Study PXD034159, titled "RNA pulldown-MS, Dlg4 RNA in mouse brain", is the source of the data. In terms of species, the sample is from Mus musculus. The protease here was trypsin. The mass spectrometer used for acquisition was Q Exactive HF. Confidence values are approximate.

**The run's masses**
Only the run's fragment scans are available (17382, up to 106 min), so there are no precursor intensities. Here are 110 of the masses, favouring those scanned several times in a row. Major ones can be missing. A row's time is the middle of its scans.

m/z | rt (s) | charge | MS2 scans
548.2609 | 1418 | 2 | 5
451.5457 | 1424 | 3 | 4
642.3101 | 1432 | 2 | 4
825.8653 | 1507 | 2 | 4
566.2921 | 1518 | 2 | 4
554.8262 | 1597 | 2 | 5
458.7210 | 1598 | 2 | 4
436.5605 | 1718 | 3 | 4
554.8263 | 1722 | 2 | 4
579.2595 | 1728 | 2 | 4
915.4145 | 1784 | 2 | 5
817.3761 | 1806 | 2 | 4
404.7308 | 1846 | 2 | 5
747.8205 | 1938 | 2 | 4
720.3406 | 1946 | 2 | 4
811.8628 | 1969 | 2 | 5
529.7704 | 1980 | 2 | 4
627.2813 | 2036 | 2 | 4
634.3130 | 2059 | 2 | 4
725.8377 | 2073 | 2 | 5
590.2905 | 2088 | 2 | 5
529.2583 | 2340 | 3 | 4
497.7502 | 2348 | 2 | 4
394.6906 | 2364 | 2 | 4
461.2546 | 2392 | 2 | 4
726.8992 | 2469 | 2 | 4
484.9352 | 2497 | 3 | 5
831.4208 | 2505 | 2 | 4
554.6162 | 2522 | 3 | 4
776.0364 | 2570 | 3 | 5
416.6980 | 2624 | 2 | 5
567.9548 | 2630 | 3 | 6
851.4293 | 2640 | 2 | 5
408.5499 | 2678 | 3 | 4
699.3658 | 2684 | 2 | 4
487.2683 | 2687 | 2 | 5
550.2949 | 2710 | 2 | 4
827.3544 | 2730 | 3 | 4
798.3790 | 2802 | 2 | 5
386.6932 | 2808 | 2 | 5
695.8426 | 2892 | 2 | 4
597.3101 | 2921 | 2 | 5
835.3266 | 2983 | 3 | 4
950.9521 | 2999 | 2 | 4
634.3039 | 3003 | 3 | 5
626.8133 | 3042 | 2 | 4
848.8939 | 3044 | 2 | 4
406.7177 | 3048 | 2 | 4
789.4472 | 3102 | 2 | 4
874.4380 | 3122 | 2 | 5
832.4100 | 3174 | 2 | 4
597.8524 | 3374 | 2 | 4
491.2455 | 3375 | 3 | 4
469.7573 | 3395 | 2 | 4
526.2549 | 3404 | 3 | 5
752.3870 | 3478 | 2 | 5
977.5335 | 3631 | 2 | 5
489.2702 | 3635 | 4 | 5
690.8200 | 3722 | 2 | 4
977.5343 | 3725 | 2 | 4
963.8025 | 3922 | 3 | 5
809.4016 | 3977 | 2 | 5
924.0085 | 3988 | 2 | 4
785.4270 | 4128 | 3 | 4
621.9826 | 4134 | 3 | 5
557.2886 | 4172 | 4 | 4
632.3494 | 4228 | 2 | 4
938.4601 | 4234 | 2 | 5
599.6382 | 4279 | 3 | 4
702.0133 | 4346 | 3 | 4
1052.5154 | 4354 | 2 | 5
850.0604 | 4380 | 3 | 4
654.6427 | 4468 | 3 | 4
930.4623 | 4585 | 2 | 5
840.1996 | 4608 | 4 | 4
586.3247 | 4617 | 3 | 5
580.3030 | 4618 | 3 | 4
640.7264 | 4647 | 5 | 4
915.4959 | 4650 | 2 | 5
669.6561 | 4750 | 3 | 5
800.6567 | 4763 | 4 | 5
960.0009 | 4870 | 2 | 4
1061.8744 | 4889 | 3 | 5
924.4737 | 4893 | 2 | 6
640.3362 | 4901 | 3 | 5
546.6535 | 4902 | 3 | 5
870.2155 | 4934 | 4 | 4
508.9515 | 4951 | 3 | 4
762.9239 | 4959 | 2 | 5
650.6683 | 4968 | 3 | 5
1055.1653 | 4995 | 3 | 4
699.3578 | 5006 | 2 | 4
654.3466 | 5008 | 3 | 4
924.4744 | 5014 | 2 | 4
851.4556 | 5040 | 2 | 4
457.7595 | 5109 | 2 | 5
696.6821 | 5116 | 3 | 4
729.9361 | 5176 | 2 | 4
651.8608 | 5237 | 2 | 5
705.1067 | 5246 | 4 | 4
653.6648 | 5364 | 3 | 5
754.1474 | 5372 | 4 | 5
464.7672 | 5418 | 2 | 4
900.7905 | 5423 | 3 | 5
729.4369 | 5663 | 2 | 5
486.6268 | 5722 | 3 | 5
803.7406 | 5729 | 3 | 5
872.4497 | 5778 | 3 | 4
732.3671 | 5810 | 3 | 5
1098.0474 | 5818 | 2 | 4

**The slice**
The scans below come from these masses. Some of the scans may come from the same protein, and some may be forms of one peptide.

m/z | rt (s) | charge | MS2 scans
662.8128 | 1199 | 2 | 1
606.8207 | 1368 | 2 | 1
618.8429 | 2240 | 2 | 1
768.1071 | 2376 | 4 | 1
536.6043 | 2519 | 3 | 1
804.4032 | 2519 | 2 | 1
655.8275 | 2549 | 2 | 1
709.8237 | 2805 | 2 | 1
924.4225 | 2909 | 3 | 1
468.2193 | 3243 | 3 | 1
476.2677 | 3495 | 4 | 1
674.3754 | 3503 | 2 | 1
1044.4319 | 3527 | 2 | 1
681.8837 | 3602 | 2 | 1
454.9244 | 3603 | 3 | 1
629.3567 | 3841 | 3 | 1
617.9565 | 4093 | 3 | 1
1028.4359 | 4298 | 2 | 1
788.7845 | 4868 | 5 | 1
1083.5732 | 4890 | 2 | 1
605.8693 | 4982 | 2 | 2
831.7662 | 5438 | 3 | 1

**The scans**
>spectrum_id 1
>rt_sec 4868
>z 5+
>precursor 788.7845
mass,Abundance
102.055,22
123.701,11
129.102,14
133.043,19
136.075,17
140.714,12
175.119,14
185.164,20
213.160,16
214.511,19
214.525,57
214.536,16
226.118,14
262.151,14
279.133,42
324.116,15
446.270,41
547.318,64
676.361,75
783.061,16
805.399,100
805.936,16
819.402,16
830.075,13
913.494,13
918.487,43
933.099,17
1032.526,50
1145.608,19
Candidates:
1) QMELHPDKPPILLVAGKDDMEM[Oxidation]C[Carbamidomethyl]ELNLEETGLTR as its M+1 isotope | unlikely
2) QM[Oxidation]ELHPDKPPILLVAGKDDMEMC[Carbamidomethyl]ELNLEETGLTR as its M+1 isotope | unlikely
3) QMELHPDKPPILLVAGKDDM[Oxidation]EMC[Carbamidomethyl]ELNLEETGLTR as its M+1 isotope | unlikely
Localization is not certain.
Peak assignments under the best match:
m/z 102.055: immonium E
m/z 133.043: immonium C(cam)
m/z 175.119: y1
m/z 185.164: internal LV-CO
m/z 213.160: internal LV
m/z 446.270: y4
m/z 547.318: y5
m/z 676.361: y6
m/z 805.399: y7
m/z 918.487: y8
m/z 1032.526: y9
m/z 1145.608: y10

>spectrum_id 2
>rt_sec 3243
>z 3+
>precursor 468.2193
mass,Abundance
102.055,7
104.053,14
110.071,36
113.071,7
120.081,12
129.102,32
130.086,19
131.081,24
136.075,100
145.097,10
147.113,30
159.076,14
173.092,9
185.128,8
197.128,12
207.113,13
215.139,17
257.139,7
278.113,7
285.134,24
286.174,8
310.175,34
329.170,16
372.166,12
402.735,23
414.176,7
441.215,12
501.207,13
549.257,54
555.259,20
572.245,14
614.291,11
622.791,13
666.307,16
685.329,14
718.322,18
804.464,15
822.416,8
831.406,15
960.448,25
Candidates:
1) ASFHELYNMYK | confident
Peak assignments:
m/z 102.055: immonium E
m/z 104.053: immonium M
m/z 110.071: immonium H
m/z 120.081: immonium F
m/z 129.102: y1-H2O
m/z 130.086: y1-NH3
m/z 131.081: a2
m/z 136.075: immonium Y
m/z 147.113: y1
m/z 159.076: b2
m/z 257.139: internal FH-CO
m/z 278.113: internal YN
m/z 285.134: internal FH
m/z 310.175: y2
m/z 372.166: internal SFH
m/z 414.176: internal FHE
m/z 441.215: y3
m/z 501.207: internal SFHE
m/z 549.257: y8++
m/z 555.259: y4
m/z 572.245: b5
m/z 622.791: y9++
m/z 666.307: y10++
m/z 685.329: b6
m/z 718.322: y5
m/z 831.406: y6
m/z 960.448: y7

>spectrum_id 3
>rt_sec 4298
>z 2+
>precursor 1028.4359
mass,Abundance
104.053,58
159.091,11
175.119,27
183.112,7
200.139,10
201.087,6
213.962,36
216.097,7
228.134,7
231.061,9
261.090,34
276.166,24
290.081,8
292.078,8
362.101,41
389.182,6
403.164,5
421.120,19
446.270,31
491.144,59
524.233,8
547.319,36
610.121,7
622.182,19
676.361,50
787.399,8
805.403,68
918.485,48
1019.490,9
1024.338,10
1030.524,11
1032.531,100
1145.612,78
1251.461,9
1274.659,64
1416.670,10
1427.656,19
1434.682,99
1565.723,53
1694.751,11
Candidates:
1) DDMEMC[Carbamidomethyl]ELNLEETGLTR | confident
Peak assignments:
m/z 104.053: immonium M
m/z 175.119: y1
m/z 200.139: internal LN-CO
m/z 228.134: internal LN
m/z 231.061: b2
m/z 261.090: internal ME
m/z 276.166: y2
m/z 290.081: internal C[Carbamidomethyl]E
m/z 292.078: internal MC[Carbamidomethyl]
m/z 362.101: b3
m/z 403.164: internal C[Carbamidomethyl]EL
m/z 421.120: internal EMC[Carbamidomethyl]
m/z 446.270: y4
m/z 491.144: b4
m/z 547.319: y5
m/z 622.182: b5
m/z 676.361: y6
m/z 787.399: y7-H2O
m/z 805.403: y7
m/z 918.485: y8
m/z 1024.338: b8
m/z 1032.531: y9
m/z 1145.612: y10
m/z 1251.461: b10
m/z 1274.659: y11
m/z 1416.670: y12-H2O
m/z 1434.682: y12
m/z 1565.723: y13

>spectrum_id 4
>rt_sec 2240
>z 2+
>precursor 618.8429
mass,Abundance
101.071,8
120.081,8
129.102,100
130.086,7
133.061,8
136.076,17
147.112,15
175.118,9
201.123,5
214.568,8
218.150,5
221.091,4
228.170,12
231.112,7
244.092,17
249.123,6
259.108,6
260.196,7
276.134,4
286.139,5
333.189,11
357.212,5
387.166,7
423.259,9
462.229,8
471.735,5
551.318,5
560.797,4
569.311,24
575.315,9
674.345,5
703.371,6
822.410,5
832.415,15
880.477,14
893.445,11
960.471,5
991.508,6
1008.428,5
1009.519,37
Candidates:
1) VKESEIQYLK | confident
Peak assignments:
m/z 101.071: immonium Q
m/z 129.102: y1-H2O
m/z 130.086: y1-NH3
m/z 136.076: immonium Y
m/z 147.112: y1
m/z 228.170: b2
m/z 260.196: y2
m/z 357.212: b3
m/z 423.259: y3
m/z 551.318: y4
m/z 560.797: y9-NH3++
m/z 569.311: y9++
m/z 880.477: y7
m/z 960.471: b8-NH3
m/z 991.508: y8-H2O
m/z 1009.519: y8
Apparently also in the isolation window: EFQEQLESAR (2+), giving y1 175.118, y3 333.189, y4 462.229, y5 575.315, y6 703.371, y7 832.415

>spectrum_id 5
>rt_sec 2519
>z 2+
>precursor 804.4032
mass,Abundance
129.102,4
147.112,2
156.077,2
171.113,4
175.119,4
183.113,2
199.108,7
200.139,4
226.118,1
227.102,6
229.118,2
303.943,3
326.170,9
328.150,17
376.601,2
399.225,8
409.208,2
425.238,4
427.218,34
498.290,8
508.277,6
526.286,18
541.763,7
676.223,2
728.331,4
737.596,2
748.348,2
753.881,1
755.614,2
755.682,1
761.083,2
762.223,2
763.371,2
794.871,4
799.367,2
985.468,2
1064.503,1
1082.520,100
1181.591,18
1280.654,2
Candidates:
1) TPEVVPSVAAEESHR | confident
Peak assignments:
m/z 171.113: a2
m/z 175.119: y1
m/z 199.108: b2
m/z 227.102: internal PE
m/z 229.118: internal EV
m/z 326.170: internal PEV
m/z 328.150: b3
m/z 399.225: a4
m/z 409.208: b4-H2O
m/z 425.238: internal PEVV
m/z 427.218: b4
m/z 498.290: a5
m/z 508.277: b5-H2O
m/z 526.286: b5
m/z 541.763: y10++
m/z 728.331: y6
m/z 753.881: y14++
m/z 799.367: y7
m/z 985.468: y9
m/z 1064.503: y10-H2O
m/z 1082.520: y10
m/z 1181.591: y11
m/z 1280.654: y12

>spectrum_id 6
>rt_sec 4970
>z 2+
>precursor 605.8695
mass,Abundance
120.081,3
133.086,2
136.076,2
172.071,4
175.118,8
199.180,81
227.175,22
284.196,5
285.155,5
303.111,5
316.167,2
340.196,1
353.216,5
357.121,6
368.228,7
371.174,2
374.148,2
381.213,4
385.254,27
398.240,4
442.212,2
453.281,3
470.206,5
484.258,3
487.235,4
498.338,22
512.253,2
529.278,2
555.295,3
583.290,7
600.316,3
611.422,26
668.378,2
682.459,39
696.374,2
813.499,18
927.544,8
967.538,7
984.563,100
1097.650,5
Candidates:
1) LIGNMALLPLR | confident
Peak assignments:
m/z 172.071: internal GN
m/z 175.118: y1
m/z 199.180: a2
m/z 227.175: b2
m/z 284.196: b3
m/z 285.155: internal IGN
m/z 303.111: internal GNM
m/z 316.167: internal MAL
m/z 368.228: y3-NH3
m/z 374.148: internal GNMA
m/z 381.213: b4-NH3
m/z 385.254: y3
m/z 398.240: b4
m/z 498.338: y4
m/z 512.253: b5-NH3
m/z 529.278: b5
m/z 583.290: b6-NH3
m/z 600.316: b6
m/z 611.422: y5
m/z 682.459: y6
m/z 696.374: b7-NH3
m/z 813.499: y7
m/z 927.544: y8
m/z 967.538: y9-NH3
m/z 984.563: y9
m/z 1097.650: y10

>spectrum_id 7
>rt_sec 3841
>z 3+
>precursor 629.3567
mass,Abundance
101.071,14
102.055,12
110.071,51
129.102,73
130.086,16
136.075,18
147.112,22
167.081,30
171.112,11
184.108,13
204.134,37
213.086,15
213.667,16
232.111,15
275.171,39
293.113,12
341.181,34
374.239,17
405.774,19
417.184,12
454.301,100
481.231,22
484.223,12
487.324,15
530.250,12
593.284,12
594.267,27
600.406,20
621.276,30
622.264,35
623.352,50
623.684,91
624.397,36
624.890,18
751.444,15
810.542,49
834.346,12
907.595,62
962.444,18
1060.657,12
Candidates:
1) QMELHPDKPPILLVAGK | confident
Peak assignments:
m/z 101.071: a1
m/z 102.055: immonium E
m/z 110.071: immonium H
m/z 129.102: y1-H2O
m/z 130.086: y1-NH3
m/z 147.112: y1
m/z 171.112: internal VA
m/z 204.134: y2
m/z 213.086: internal PD
m/z 232.111: a2
m/z 275.171: y3
m/z 341.181: internal PDK
m/z 374.239: y4
m/z 405.774: y8++
m/z 417.184: b7-H2O++
m/z 454.301: y9++
m/z 481.231: b8-H2O++
m/z 484.223: b4-H2O
m/z 487.324: y5
m/z 530.250: b9-NH3++
m/z 600.406: y6
m/z 621.276: b5-H2O
m/z 622.264: b5-NH3
m/z 623.352: parent-H2O+++
m/z 623.684: parent-NH3+++
m/z 810.542: y8
m/z 834.346: b7-NH3
m/z 907.595: y9
m/z 962.444: b8-NH3

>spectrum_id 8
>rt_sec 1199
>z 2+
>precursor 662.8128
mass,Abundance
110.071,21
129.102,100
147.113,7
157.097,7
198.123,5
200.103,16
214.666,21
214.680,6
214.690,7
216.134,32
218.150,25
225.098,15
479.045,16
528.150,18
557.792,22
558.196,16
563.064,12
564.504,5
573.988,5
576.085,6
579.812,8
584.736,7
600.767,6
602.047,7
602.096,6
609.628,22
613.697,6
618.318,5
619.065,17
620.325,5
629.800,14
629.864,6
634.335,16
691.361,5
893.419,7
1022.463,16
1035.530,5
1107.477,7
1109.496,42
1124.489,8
Candidates:
1) SKSESDASSLDAK | confident
Peak assignments:
m/z 129.102: y1-H2O
m/z 147.113: y1
m/z 198.123: b2-H2O
m/z 216.134: b2
m/z 218.150: y2
m/z 620.325: y6
m/z 691.361: y7
m/z 893.419: y9
m/z 1022.463: y10
m/z 1107.477: b11
m/z 1109.496: y11

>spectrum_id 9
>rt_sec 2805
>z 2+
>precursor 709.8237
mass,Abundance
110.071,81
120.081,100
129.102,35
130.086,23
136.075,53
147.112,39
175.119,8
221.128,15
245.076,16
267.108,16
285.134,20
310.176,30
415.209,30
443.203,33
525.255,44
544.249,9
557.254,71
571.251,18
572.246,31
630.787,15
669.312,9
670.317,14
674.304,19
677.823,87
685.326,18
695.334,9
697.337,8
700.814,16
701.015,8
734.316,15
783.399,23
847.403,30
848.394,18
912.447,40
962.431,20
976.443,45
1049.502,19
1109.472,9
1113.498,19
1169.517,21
Relative to scan 2, this peptide measures about 16.00 Da heavier. Recurring here: scan 2's b5, b6, y1 and y2. Moved by the same mass, divided by the ion's charge: scan 2's y4 to 571.251, y5 to 734.316, y6 to 847.403, y7 to 976.443, y8++ to 557.254.
Candidates:
1) ASFHELYNM[Oxidation]YK | confident
Peak assignments:
m/z 110.071: immonium H
m/z 120.081: immonium F
m/z 129.102: y1-H2O
m/z 130.086: y1-NH3
m/z 136.075: immonium Y
m/z 147.112: y1
m/z 267.108: internal HE
m/z 285.134: internal FH
m/z 310.176: y2
m/z 415.209: a4
m/z 443.203: b4
m/z 525.255: y8-CH4SO++
m/z 544.249: a5
m/z 557.254: y8++
m/z 571.251: y4
m/z 572.246: b5
m/z 630.787: y9++
m/z 670.317: y5-CH4SO
m/z 674.304: y10++
m/z 677.823: parent-CH4SO++
m/z 685.326: b6
m/z 700.814: parent-H2O++
m/z 734.316: y5
m/z 783.399: y6-CH4SO
m/z 847.403: y6
m/z 848.394: b7
m/z 912.447: y7-CH4SO
m/z 962.431: b8
m/z 976.443: y7
m/z 1049.502: y8-CH4SO
m/z 1109.472: b9
m/z 1113.498: y8

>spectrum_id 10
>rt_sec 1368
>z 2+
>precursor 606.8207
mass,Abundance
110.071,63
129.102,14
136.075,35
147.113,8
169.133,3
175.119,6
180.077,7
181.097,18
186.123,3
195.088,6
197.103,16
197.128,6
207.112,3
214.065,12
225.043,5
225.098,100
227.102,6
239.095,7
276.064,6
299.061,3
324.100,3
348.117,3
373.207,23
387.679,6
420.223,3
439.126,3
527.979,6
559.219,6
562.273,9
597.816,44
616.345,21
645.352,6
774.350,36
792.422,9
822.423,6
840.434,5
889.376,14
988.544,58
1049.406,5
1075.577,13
Candidates:
1) HSPVFSGKPEK | confident
Peak assignments:
m/z 110.071: immonium H
m/z 129.102: y1-H2O
m/z 147.113: y1
m/z 169.133: internal PV-CO
m/z 186.123: internal GK
m/z 197.103: a2
m/z 197.128: internal PV
m/z 225.098: b2
m/z 227.102: internal PE
m/z 373.207: y3
m/z 420.223: internal FSGK
m/z 597.816: parent-H2O++
m/z 616.345: internal PVFSGK
m/z 645.352: y6
m/z 792.422: y7
m/z 822.423: b8-H2O
m/z 840.434: b8
m/z 988.544: y9
m/z 1075.577: y10
Apparently also in the isolation window: YC[Carbamidomethyl]DPDSYHR (2+), giving y1 175.119, b2 324.100, b3 439.126, y4 562.273, y6 774.350, y7 889.376, y8 1049.406

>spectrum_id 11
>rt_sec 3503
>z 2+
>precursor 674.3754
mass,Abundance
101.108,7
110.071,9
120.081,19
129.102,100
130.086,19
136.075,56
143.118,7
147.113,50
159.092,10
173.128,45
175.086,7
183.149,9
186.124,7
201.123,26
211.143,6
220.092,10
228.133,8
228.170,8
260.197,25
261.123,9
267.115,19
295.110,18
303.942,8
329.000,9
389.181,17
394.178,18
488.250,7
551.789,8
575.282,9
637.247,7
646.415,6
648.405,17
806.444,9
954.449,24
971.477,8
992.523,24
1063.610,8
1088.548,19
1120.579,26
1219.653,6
Candidates:
1) KVQWC[Carbamidomethyl]SLSVIK | confident
Peak assignments:
m/z 101.108: a1
m/z 129.102: y1-H2O
m/z 130.086: y1-NH3
m/z 147.113: y1
m/z 159.092: immonium W
m/z 211.143: b2-NH3
m/z 228.170: b2
m/z 260.197: y2
m/z 488.250: y8-NH3++
m/z 551.789: y9-H2O++
m/z 646.415: y6
m/z 806.444: y7
m/z 971.477: b8-H2O
m/z 992.523: y8
m/z 1088.548: b9
m/z 1120.579: y9
m/z 1219.653: y10

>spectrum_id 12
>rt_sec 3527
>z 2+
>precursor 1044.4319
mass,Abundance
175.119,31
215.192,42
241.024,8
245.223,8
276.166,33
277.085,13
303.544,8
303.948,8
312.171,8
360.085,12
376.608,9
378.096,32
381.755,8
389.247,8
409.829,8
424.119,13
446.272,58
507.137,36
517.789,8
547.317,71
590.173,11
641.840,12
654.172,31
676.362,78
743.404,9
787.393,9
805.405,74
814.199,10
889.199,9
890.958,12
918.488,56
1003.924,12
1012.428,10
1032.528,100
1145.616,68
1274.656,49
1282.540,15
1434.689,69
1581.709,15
Against scan 3, the neutral mass is about 31.99 Da heavier. Shared peaks include scan 3's y5, y6, y7, y8, y9, y10, y11 and y12. Moved by the same mass: scan 3's b5 to 654.172.
Candidates:
1) DDM[Oxidation]EM[Oxidation]C[Carbamidomethyl]ELNLEETGLTR | confident
Peak assignments:
m/z 175.119: y1
m/z 276.166: y2
m/z 277.085: internal M[Oxidation]E
m/z 360.085: b3-H2O
m/z 378.096: b3
m/z 389.247: y3
m/z 424.119: internal M[Oxidation]EM[Oxidation]
m/z 446.272: y4
m/z 507.137: b4
m/z 547.317: y5
m/z 590.173: b5-CH4SO
m/z 654.172: b5
m/z 676.362: y6
m/z 787.393: y7-H2O
m/z 805.405: y7
m/z 814.199: b6
m/z 918.488: y8
m/z 1012.428: parent-CH4SO++
m/z 1032.528: y9
m/z 1145.616: y10
m/z 1274.656: y11
m/z 1434.689: y12
m/z 1581.709: y13

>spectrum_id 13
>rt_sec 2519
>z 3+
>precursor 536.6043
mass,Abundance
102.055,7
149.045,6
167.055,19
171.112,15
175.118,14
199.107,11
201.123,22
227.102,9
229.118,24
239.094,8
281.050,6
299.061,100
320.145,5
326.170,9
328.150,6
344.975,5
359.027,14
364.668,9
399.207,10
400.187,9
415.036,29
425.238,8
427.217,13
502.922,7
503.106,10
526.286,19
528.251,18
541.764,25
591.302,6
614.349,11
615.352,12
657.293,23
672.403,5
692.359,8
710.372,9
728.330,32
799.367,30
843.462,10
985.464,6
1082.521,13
The same neutral mass as scan 5, at another charge and at about the same time. Shared peaks include that scan's b4, b5, y1, y6, y7, y9, y10 and y10++.
Candidates:
1) TPEVVPSVAAEESHR | confident
Peak assignments:
m/z 102.055: immonium E
m/z 171.112: a2
m/z 175.118: y1
m/z 199.107: b2
m/z 201.123: internal EV-CO
m/z 227.102: internal PE
m/z 229.118: internal EV
m/z 320.145: y5-H2O++
m/z 326.170: internal PEV
m/z 328.150: b3
m/z 364.668: y6++
m/z 399.207: y3
m/z 400.187: y7++
m/z 425.238: internal PEVV
m/z 427.217: b4
m/z 502.922: y14+++
m/z 526.286: b5
m/z 528.251: y4
m/z 541.764: y10++
m/z 591.302: y11++
m/z 657.293: y5
m/z 692.359: b7-H2O
m/z 710.372: b7
m/z 728.330: y6
m/z 799.367: y7
m/z 985.464: y9
m/z 1082.521: y10

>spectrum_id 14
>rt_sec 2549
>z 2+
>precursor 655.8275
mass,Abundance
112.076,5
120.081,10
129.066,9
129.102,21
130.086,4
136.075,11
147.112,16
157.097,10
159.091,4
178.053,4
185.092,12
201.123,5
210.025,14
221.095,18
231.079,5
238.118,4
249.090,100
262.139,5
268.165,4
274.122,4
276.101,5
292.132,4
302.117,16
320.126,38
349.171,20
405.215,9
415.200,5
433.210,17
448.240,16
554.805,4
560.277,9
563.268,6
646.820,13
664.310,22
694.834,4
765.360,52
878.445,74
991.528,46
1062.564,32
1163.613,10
Candidates:
1) M[Oxidation]TAILTTDVSDK | confident
Peak assignments:
m/z 129.102: y1-H2O
m/z 130.086: y1-NH3
m/z 147.112: y1
m/z 185.092: b2-CH4SO
m/z 221.095: a2
m/z 231.079: b2-H2O
m/z 249.090: b2
m/z 262.139: y2
m/z 292.132: a3
m/z 302.117: b3-H2O
m/z 320.126: b3
m/z 349.171: y3
m/z 405.215: a4
m/z 415.200: b4-H2O
m/z 433.210: b4
m/z 448.240: y4
m/z 563.268: y5
m/z 646.820: parent-H2O++
m/z 664.310: y6
m/z 765.360: y7
m/z 878.445: y8
m/z 991.528: y9
m/z 1062.564: y10
m/z 1163.613: y11

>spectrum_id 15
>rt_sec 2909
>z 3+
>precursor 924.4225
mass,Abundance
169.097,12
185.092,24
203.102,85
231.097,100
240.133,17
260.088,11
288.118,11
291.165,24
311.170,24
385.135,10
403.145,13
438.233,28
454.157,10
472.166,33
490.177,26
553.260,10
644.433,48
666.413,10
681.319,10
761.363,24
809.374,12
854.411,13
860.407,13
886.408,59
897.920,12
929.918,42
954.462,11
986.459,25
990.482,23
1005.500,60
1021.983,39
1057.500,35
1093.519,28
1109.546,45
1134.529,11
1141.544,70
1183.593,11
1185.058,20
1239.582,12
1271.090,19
Candidates:
1) TEGDSPAAALSPQM[Oxidation]HQEPVQQDFSGK | confident
Peak assignments:
m/z 169.097: internal PA
m/z 185.092: internal SP
m/z 203.102: a2
m/z 231.097: b2
m/z 240.133: internal PAA
m/z 260.088: internal GDS
m/z 288.118: b3
m/z 291.165: y3
m/z 311.170: internal PAAA
m/z 385.135: b4-H2O
m/z 403.145: b4
m/z 438.233: y4
m/z 472.166: b5-H2O
m/z 490.177: b5
m/z 553.260: y5
m/z 681.319: y6
m/z 809.374: y7
m/z 854.411: y15-CH4SO++
m/z 886.408: y15++
m/z 897.920: y16-CH4SO++
m/z 929.918: y16++
m/z 954.462: y17-CH4SO++
m/z 986.459: y17++
m/z 1005.500: y9
m/z 1021.983: y18++
m/z 1057.500: y19++
m/z 1109.546: y21-CH4SO++
m/z 1134.529: y10
m/z 1141.544: y21++
m/z 1185.058: y22++
m/z 1271.090: y24++

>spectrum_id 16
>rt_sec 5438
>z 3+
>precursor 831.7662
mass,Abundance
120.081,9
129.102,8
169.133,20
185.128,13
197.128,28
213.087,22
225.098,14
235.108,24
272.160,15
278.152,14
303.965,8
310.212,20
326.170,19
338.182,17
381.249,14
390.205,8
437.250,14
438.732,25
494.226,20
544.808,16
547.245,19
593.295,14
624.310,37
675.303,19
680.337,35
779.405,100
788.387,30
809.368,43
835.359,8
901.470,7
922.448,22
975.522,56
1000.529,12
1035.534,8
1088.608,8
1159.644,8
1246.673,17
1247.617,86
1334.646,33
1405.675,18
Candidates:
1) SHLVNEVPVLASPDLLSEVSEMK | confident
Peak assignments:
m/z 129.102: y1-H2O
m/z 169.133: internal VP-CO
m/z 185.128: internal LA
m/z 197.128: internal VP
m/z 213.087: internal PD
m/z 225.098: b2
m/z 272.160: internal LAS
m/z 278.152: y2
m/z 310.212: internal PVL
m/z 326.170: internal EVP
m/z 338.182: b3
m/z 381.249: internal PVLA
m/z 390.205: b7++
m/z 437.250: b4
m/z 438.732: b8++
m/z 494.226: y4
m/z 544.808: b10++
m/z 593.295: y5
m/z 624.310: y11++
m/z 680.337: b6
m/z 779.405: b7
m/z 809.368: y7
m/z 922.448: y8
m/z 975.522: b9
m/z 1000.529: b19++
m/z 1035.534: y9
m/z 1088.608: b10
m/z 1159.644: b11
m/z 1246.673: b12
m/z 1247.617: y11
m/z 1334.646: y12
m/z 1405.675: y13
Apparently also in the isolation window: DFSALESQLQDTQELLQEENR (3+), giving y4 547.245, y5 675.303, y6 788.387, y7 901.470

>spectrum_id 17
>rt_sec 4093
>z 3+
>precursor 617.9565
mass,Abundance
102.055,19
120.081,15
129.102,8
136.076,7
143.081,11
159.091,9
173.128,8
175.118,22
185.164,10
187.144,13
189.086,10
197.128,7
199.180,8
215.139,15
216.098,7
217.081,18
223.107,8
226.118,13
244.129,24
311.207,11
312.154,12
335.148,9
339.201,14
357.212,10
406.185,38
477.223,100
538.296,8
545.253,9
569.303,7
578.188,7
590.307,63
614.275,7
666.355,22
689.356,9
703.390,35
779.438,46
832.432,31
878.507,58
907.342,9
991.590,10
Candidates:
1) DTINTSC[Carbamidomethyl]DIELLAAC[Carbamidomethyl]R | confident
Peak assignments:
m/z 102.055: immonium E
m/z 175.118: y1
m/z 187.144: internal TI-CO
m/z 189.086: a2
m/z 197.128: internal TI-H2O
m/z 215.139: internal TI
m/z 216.098: internal NT
m/z 217.081: b2
m/z 312.154: b3-H2O
m/z 335.148: y2
m/z 406.185: y3
m/z 477.223: y4
m/z 545.253: b5
m/z 590.307: y5
m/z 614.275: b6-H2O
m/z 703.390: y6
m/z 832.432: y7
m/z 907.342: b8
Apparently also in the isolation window: AATIVIQSYLR (2+), giving b2 143.081, b3 244.129, b4 357.212, y4 538.296, y5 666.355, y6 779.438, y7 878.507, y8 991.590

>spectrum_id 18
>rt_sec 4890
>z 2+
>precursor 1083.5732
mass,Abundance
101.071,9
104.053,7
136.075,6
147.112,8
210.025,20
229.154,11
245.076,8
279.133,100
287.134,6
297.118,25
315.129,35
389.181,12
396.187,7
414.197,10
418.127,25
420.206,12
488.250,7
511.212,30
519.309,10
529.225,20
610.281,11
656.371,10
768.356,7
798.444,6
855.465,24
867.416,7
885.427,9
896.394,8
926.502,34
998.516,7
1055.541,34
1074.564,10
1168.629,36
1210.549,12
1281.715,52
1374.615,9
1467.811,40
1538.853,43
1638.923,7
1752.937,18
Candidates:
1) EGQVDVASVLLEAGAAHSLATK | confident
Peak assignments:
m/z 101.071: immonium Q
m/z 147.112: y1
m/z 287.134: a3
m/z 297.118: b3-H2O
m/z 315.129: b3
m/z 396.187: b4-H2O
m/z 414.197: b4
m/z 511.212: b5-H2O
m/z 519.309: y5
m/z 529.225: b5
m/z 610.281: b6-H2O
m/z 656.371: y6
m/z 768.356: b8-H2O
m/z 798.444: y8
m/z 855.465: y9
m/z 867.416: b9-H2O
m/z 885.427: b9
m/z 926.502: y10
m/z 998.516: b10
m/z 1055.541: y11
m/z 1074.564: parent-H2O++
m/z 1168.629: y12
m/z 1281.715: y13
m/z 1467.811: y15
m/z 1538.853: y16
m/z 1752.937: y18

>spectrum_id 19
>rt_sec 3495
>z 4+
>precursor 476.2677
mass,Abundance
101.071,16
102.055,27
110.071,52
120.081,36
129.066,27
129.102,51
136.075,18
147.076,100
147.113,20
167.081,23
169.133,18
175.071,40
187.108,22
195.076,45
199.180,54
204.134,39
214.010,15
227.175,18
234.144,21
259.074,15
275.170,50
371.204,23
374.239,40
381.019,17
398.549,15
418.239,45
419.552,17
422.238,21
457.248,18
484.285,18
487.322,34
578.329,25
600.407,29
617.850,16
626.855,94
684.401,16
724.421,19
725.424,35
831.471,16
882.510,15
Against scan 7, this peptide measures about 15.99 Da heavier. The peaks in common include scan 7's y1, y2, y3, y4, y5 and y6.
Candidates:
1) QM[Oxidation]ELHPDKPPILLVAGK | probable
Peak assignments:
m/z 101.071: a1
m/z 102.055: immonium E
m/z 110.071: immonium H
m/z 129.102: y1-H2O
m/z 147.113: y1
m/z 187.108: y2-NH3
m/z 204.134: y2
m/z 259.074: b2-NH3
m/z 275.170: y3
m/z 374.239: y4
m/z 487.322: y5
m/z 600.407: y6
m/z 684.401: y13-NH3++

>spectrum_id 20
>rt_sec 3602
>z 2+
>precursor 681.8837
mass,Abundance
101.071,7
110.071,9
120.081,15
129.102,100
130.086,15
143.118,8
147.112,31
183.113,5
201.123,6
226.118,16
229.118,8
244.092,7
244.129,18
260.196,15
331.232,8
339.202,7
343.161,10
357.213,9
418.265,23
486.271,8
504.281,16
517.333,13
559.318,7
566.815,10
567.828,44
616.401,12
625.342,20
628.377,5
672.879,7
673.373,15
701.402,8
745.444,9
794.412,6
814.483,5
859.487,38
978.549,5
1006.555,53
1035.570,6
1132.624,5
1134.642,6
Candidates:
1) LDKFNEVVSALK | confident
Peak assignments:
m/z 120.081: immonium F
m/z 129.102: y1-H2O
m/z 130.086: y1-NH3
m/z 147.112: y1
m/z 201.123: a2
m/z 229.118: b2
m/z 244.092: internal NE
m/z 244.129: internal DK
m/z 260.196: y2
m/z 331.232: y3
m/z 339.202: b3-H2O
m/z 343.161: internal NEV
m/z 357.213: b3
m/z 418.265: y4
m/z 486.271: b4-H2O
m/z 504.281: b4
m/z 517.333: y5
m/z 559.318: y10-NH3++
m/z 567.828: y10++
m/z 616.401: y6
m/z 625.342: y11++
m/z 672.879: parent-H2O++
m/z 673.373: parent-NH3++
m/z 745.444: y7
m/z 859.487: y8
m/z 1006.555: y9
m/z 1134.642: y10

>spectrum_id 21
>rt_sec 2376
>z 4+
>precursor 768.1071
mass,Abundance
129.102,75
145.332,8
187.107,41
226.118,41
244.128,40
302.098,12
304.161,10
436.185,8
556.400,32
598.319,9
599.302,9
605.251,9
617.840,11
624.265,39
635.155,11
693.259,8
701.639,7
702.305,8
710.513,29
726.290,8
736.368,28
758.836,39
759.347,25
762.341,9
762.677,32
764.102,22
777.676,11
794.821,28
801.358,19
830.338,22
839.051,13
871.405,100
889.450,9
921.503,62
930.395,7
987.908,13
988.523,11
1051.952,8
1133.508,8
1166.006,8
Candidates:
1) DVDKPLAIDKDSLAHQDTC[Carbamidomethyl]ENDREER | probable
Peak assignments:
m/z 187.107: a2
m/z 304.161: y2
m/z 701.639: y17+++
m/z 726.290: y11++
m/z 777.676: y19+++
m/z 794.821: y12++
m/z 801.358: y20+++
m/z 830.338: y13++
m/z 839.051: y21+++
m/z 871.405: y22+++
m/z 930.395: y15++
m/z 987.908: y16++
m/z 1051.952: y17++
m/z 1166.006: y19++

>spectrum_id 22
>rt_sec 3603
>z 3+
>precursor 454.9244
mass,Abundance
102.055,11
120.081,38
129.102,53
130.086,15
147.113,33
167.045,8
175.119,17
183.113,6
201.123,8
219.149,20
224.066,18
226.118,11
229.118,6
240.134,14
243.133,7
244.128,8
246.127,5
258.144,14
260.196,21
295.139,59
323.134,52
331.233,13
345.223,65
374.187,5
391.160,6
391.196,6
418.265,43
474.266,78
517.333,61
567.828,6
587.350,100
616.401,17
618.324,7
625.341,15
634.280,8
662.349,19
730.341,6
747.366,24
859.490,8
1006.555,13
The same neutral mass as scan 20, at another charge and at about the same time. Shared peaks include that scan's y3, y4, y5, y6, y8, y9, y10++ and y11++.
Candidates:
1) LDKFNEVVSALK | confident
Peak assignments:
m/z 102.055: immonium E
m/z 120.081: immonium F
m/z 129.102: y1-H2O
m/z 130.086: y1-NH3
m/z 147.113: y1
m/z 201.123: a2
m/z 229.118: b2
m/z 240.134: internal VSA-H2O
m/z 244.128: b4-NH3++
m/z 258.144: internal VSA
m/z 260.196: y2
m/z 331.233: y3
m/z 374.187: b6++
m/z 391.160: internal FNE
m/z 391.196: internal DKF
m/z 418.265: y4
m/z 517.333: y5
m/z 567.828: y10++
m/z 616.401: y6
m/z 618.324: b5
m/z 625.341: y11++
m/z 730.341: b6-NH3
m/z 747.366: b6
m/z 859.490: y8
m/z 1006.555: y9

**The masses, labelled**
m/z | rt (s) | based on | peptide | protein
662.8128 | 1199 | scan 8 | SKSESDASSLDAK | Ank2
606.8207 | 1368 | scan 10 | HSPVFSGKPEK | Ank2
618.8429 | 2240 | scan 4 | VKESEIQYLK | Mprip
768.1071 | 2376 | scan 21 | DVDKPLAIDKDSLAHQDTC[Carbamidomethyl]ENDREER | Ank2
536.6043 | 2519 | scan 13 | TPEVVPSVAAEESHR | Ank2
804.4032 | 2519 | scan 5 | TPEVVPSVAAEESHR | Ank2
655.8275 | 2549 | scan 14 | M[Oxidation]TAILTTDVSDK | Ank2
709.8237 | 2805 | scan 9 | ASFHELYNM[Oxidation]YK | Myo6
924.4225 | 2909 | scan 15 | TEGDSPAAALSPQM[Oxidation]HQEPVQQDFSGK | Ank2
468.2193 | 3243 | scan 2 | ASFHELYNMYK | Myo6
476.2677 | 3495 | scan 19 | QM[Oxidation]ELHPDKPPILLVAGK | Myo6
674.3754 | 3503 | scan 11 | KVQWC[Carbamidomethyl]SLSVIK | Myo6
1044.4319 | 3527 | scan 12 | DDM[Oxidation]EM[Oxidation]C[Carbamidomethyl]ELNLEETGLTR | Myo6
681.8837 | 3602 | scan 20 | LDKFNEVVSALK | Myo6
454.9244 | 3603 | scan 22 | LDKFNEVVSALK | Myo6
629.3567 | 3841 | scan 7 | QMELHPDKPPILLVAGK | Myo6
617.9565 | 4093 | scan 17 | DTINTSC[Carbamidomethyl]DIELLAAC[Carbamidomethyl]R | Myo6
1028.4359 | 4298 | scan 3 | DDMEMC[Carbamidomethyl]ELNLEETGLTR | Myo6
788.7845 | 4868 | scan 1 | QMELHPDKPPILLVAGKDDMEM[Oxidation]C[Carbamidomethyl]ELNLEETGLTR as its M+1 isotope (only a guess) | Myo6, if the peptide is right
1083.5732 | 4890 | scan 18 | EGQVDVASVLLEAGAAHSLATK | Ank2
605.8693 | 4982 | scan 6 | LIGNMALLPLR | Arpc3
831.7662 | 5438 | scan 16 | SHLVNEVPVLASPDLLSEVSEMK | Ank2

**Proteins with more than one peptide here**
- Scans 2, 3, 7, 9, 11, 12, 17, 19, 20 and 22: 6 peptides of Unconventional myosin-VI (Myo6, Q64331). These scans cover residues 709-719, 795-805, 850-861, 1064-1079 and 1182-1215 of its 1262 residues. Scan 1 may belong here too.
- Scans 5, 8, 10, 13, 14, 15, 16, 18 and 21: 8 peptides of Ankyrin-2 (Ank2, Q8C8R3). These scans cover residues 540-561, 1456-1478, 1484-1495, 1827-1837, 2059-2073, 2760-2785, 3341-3353 and 3682-3707 of its 3898 residues.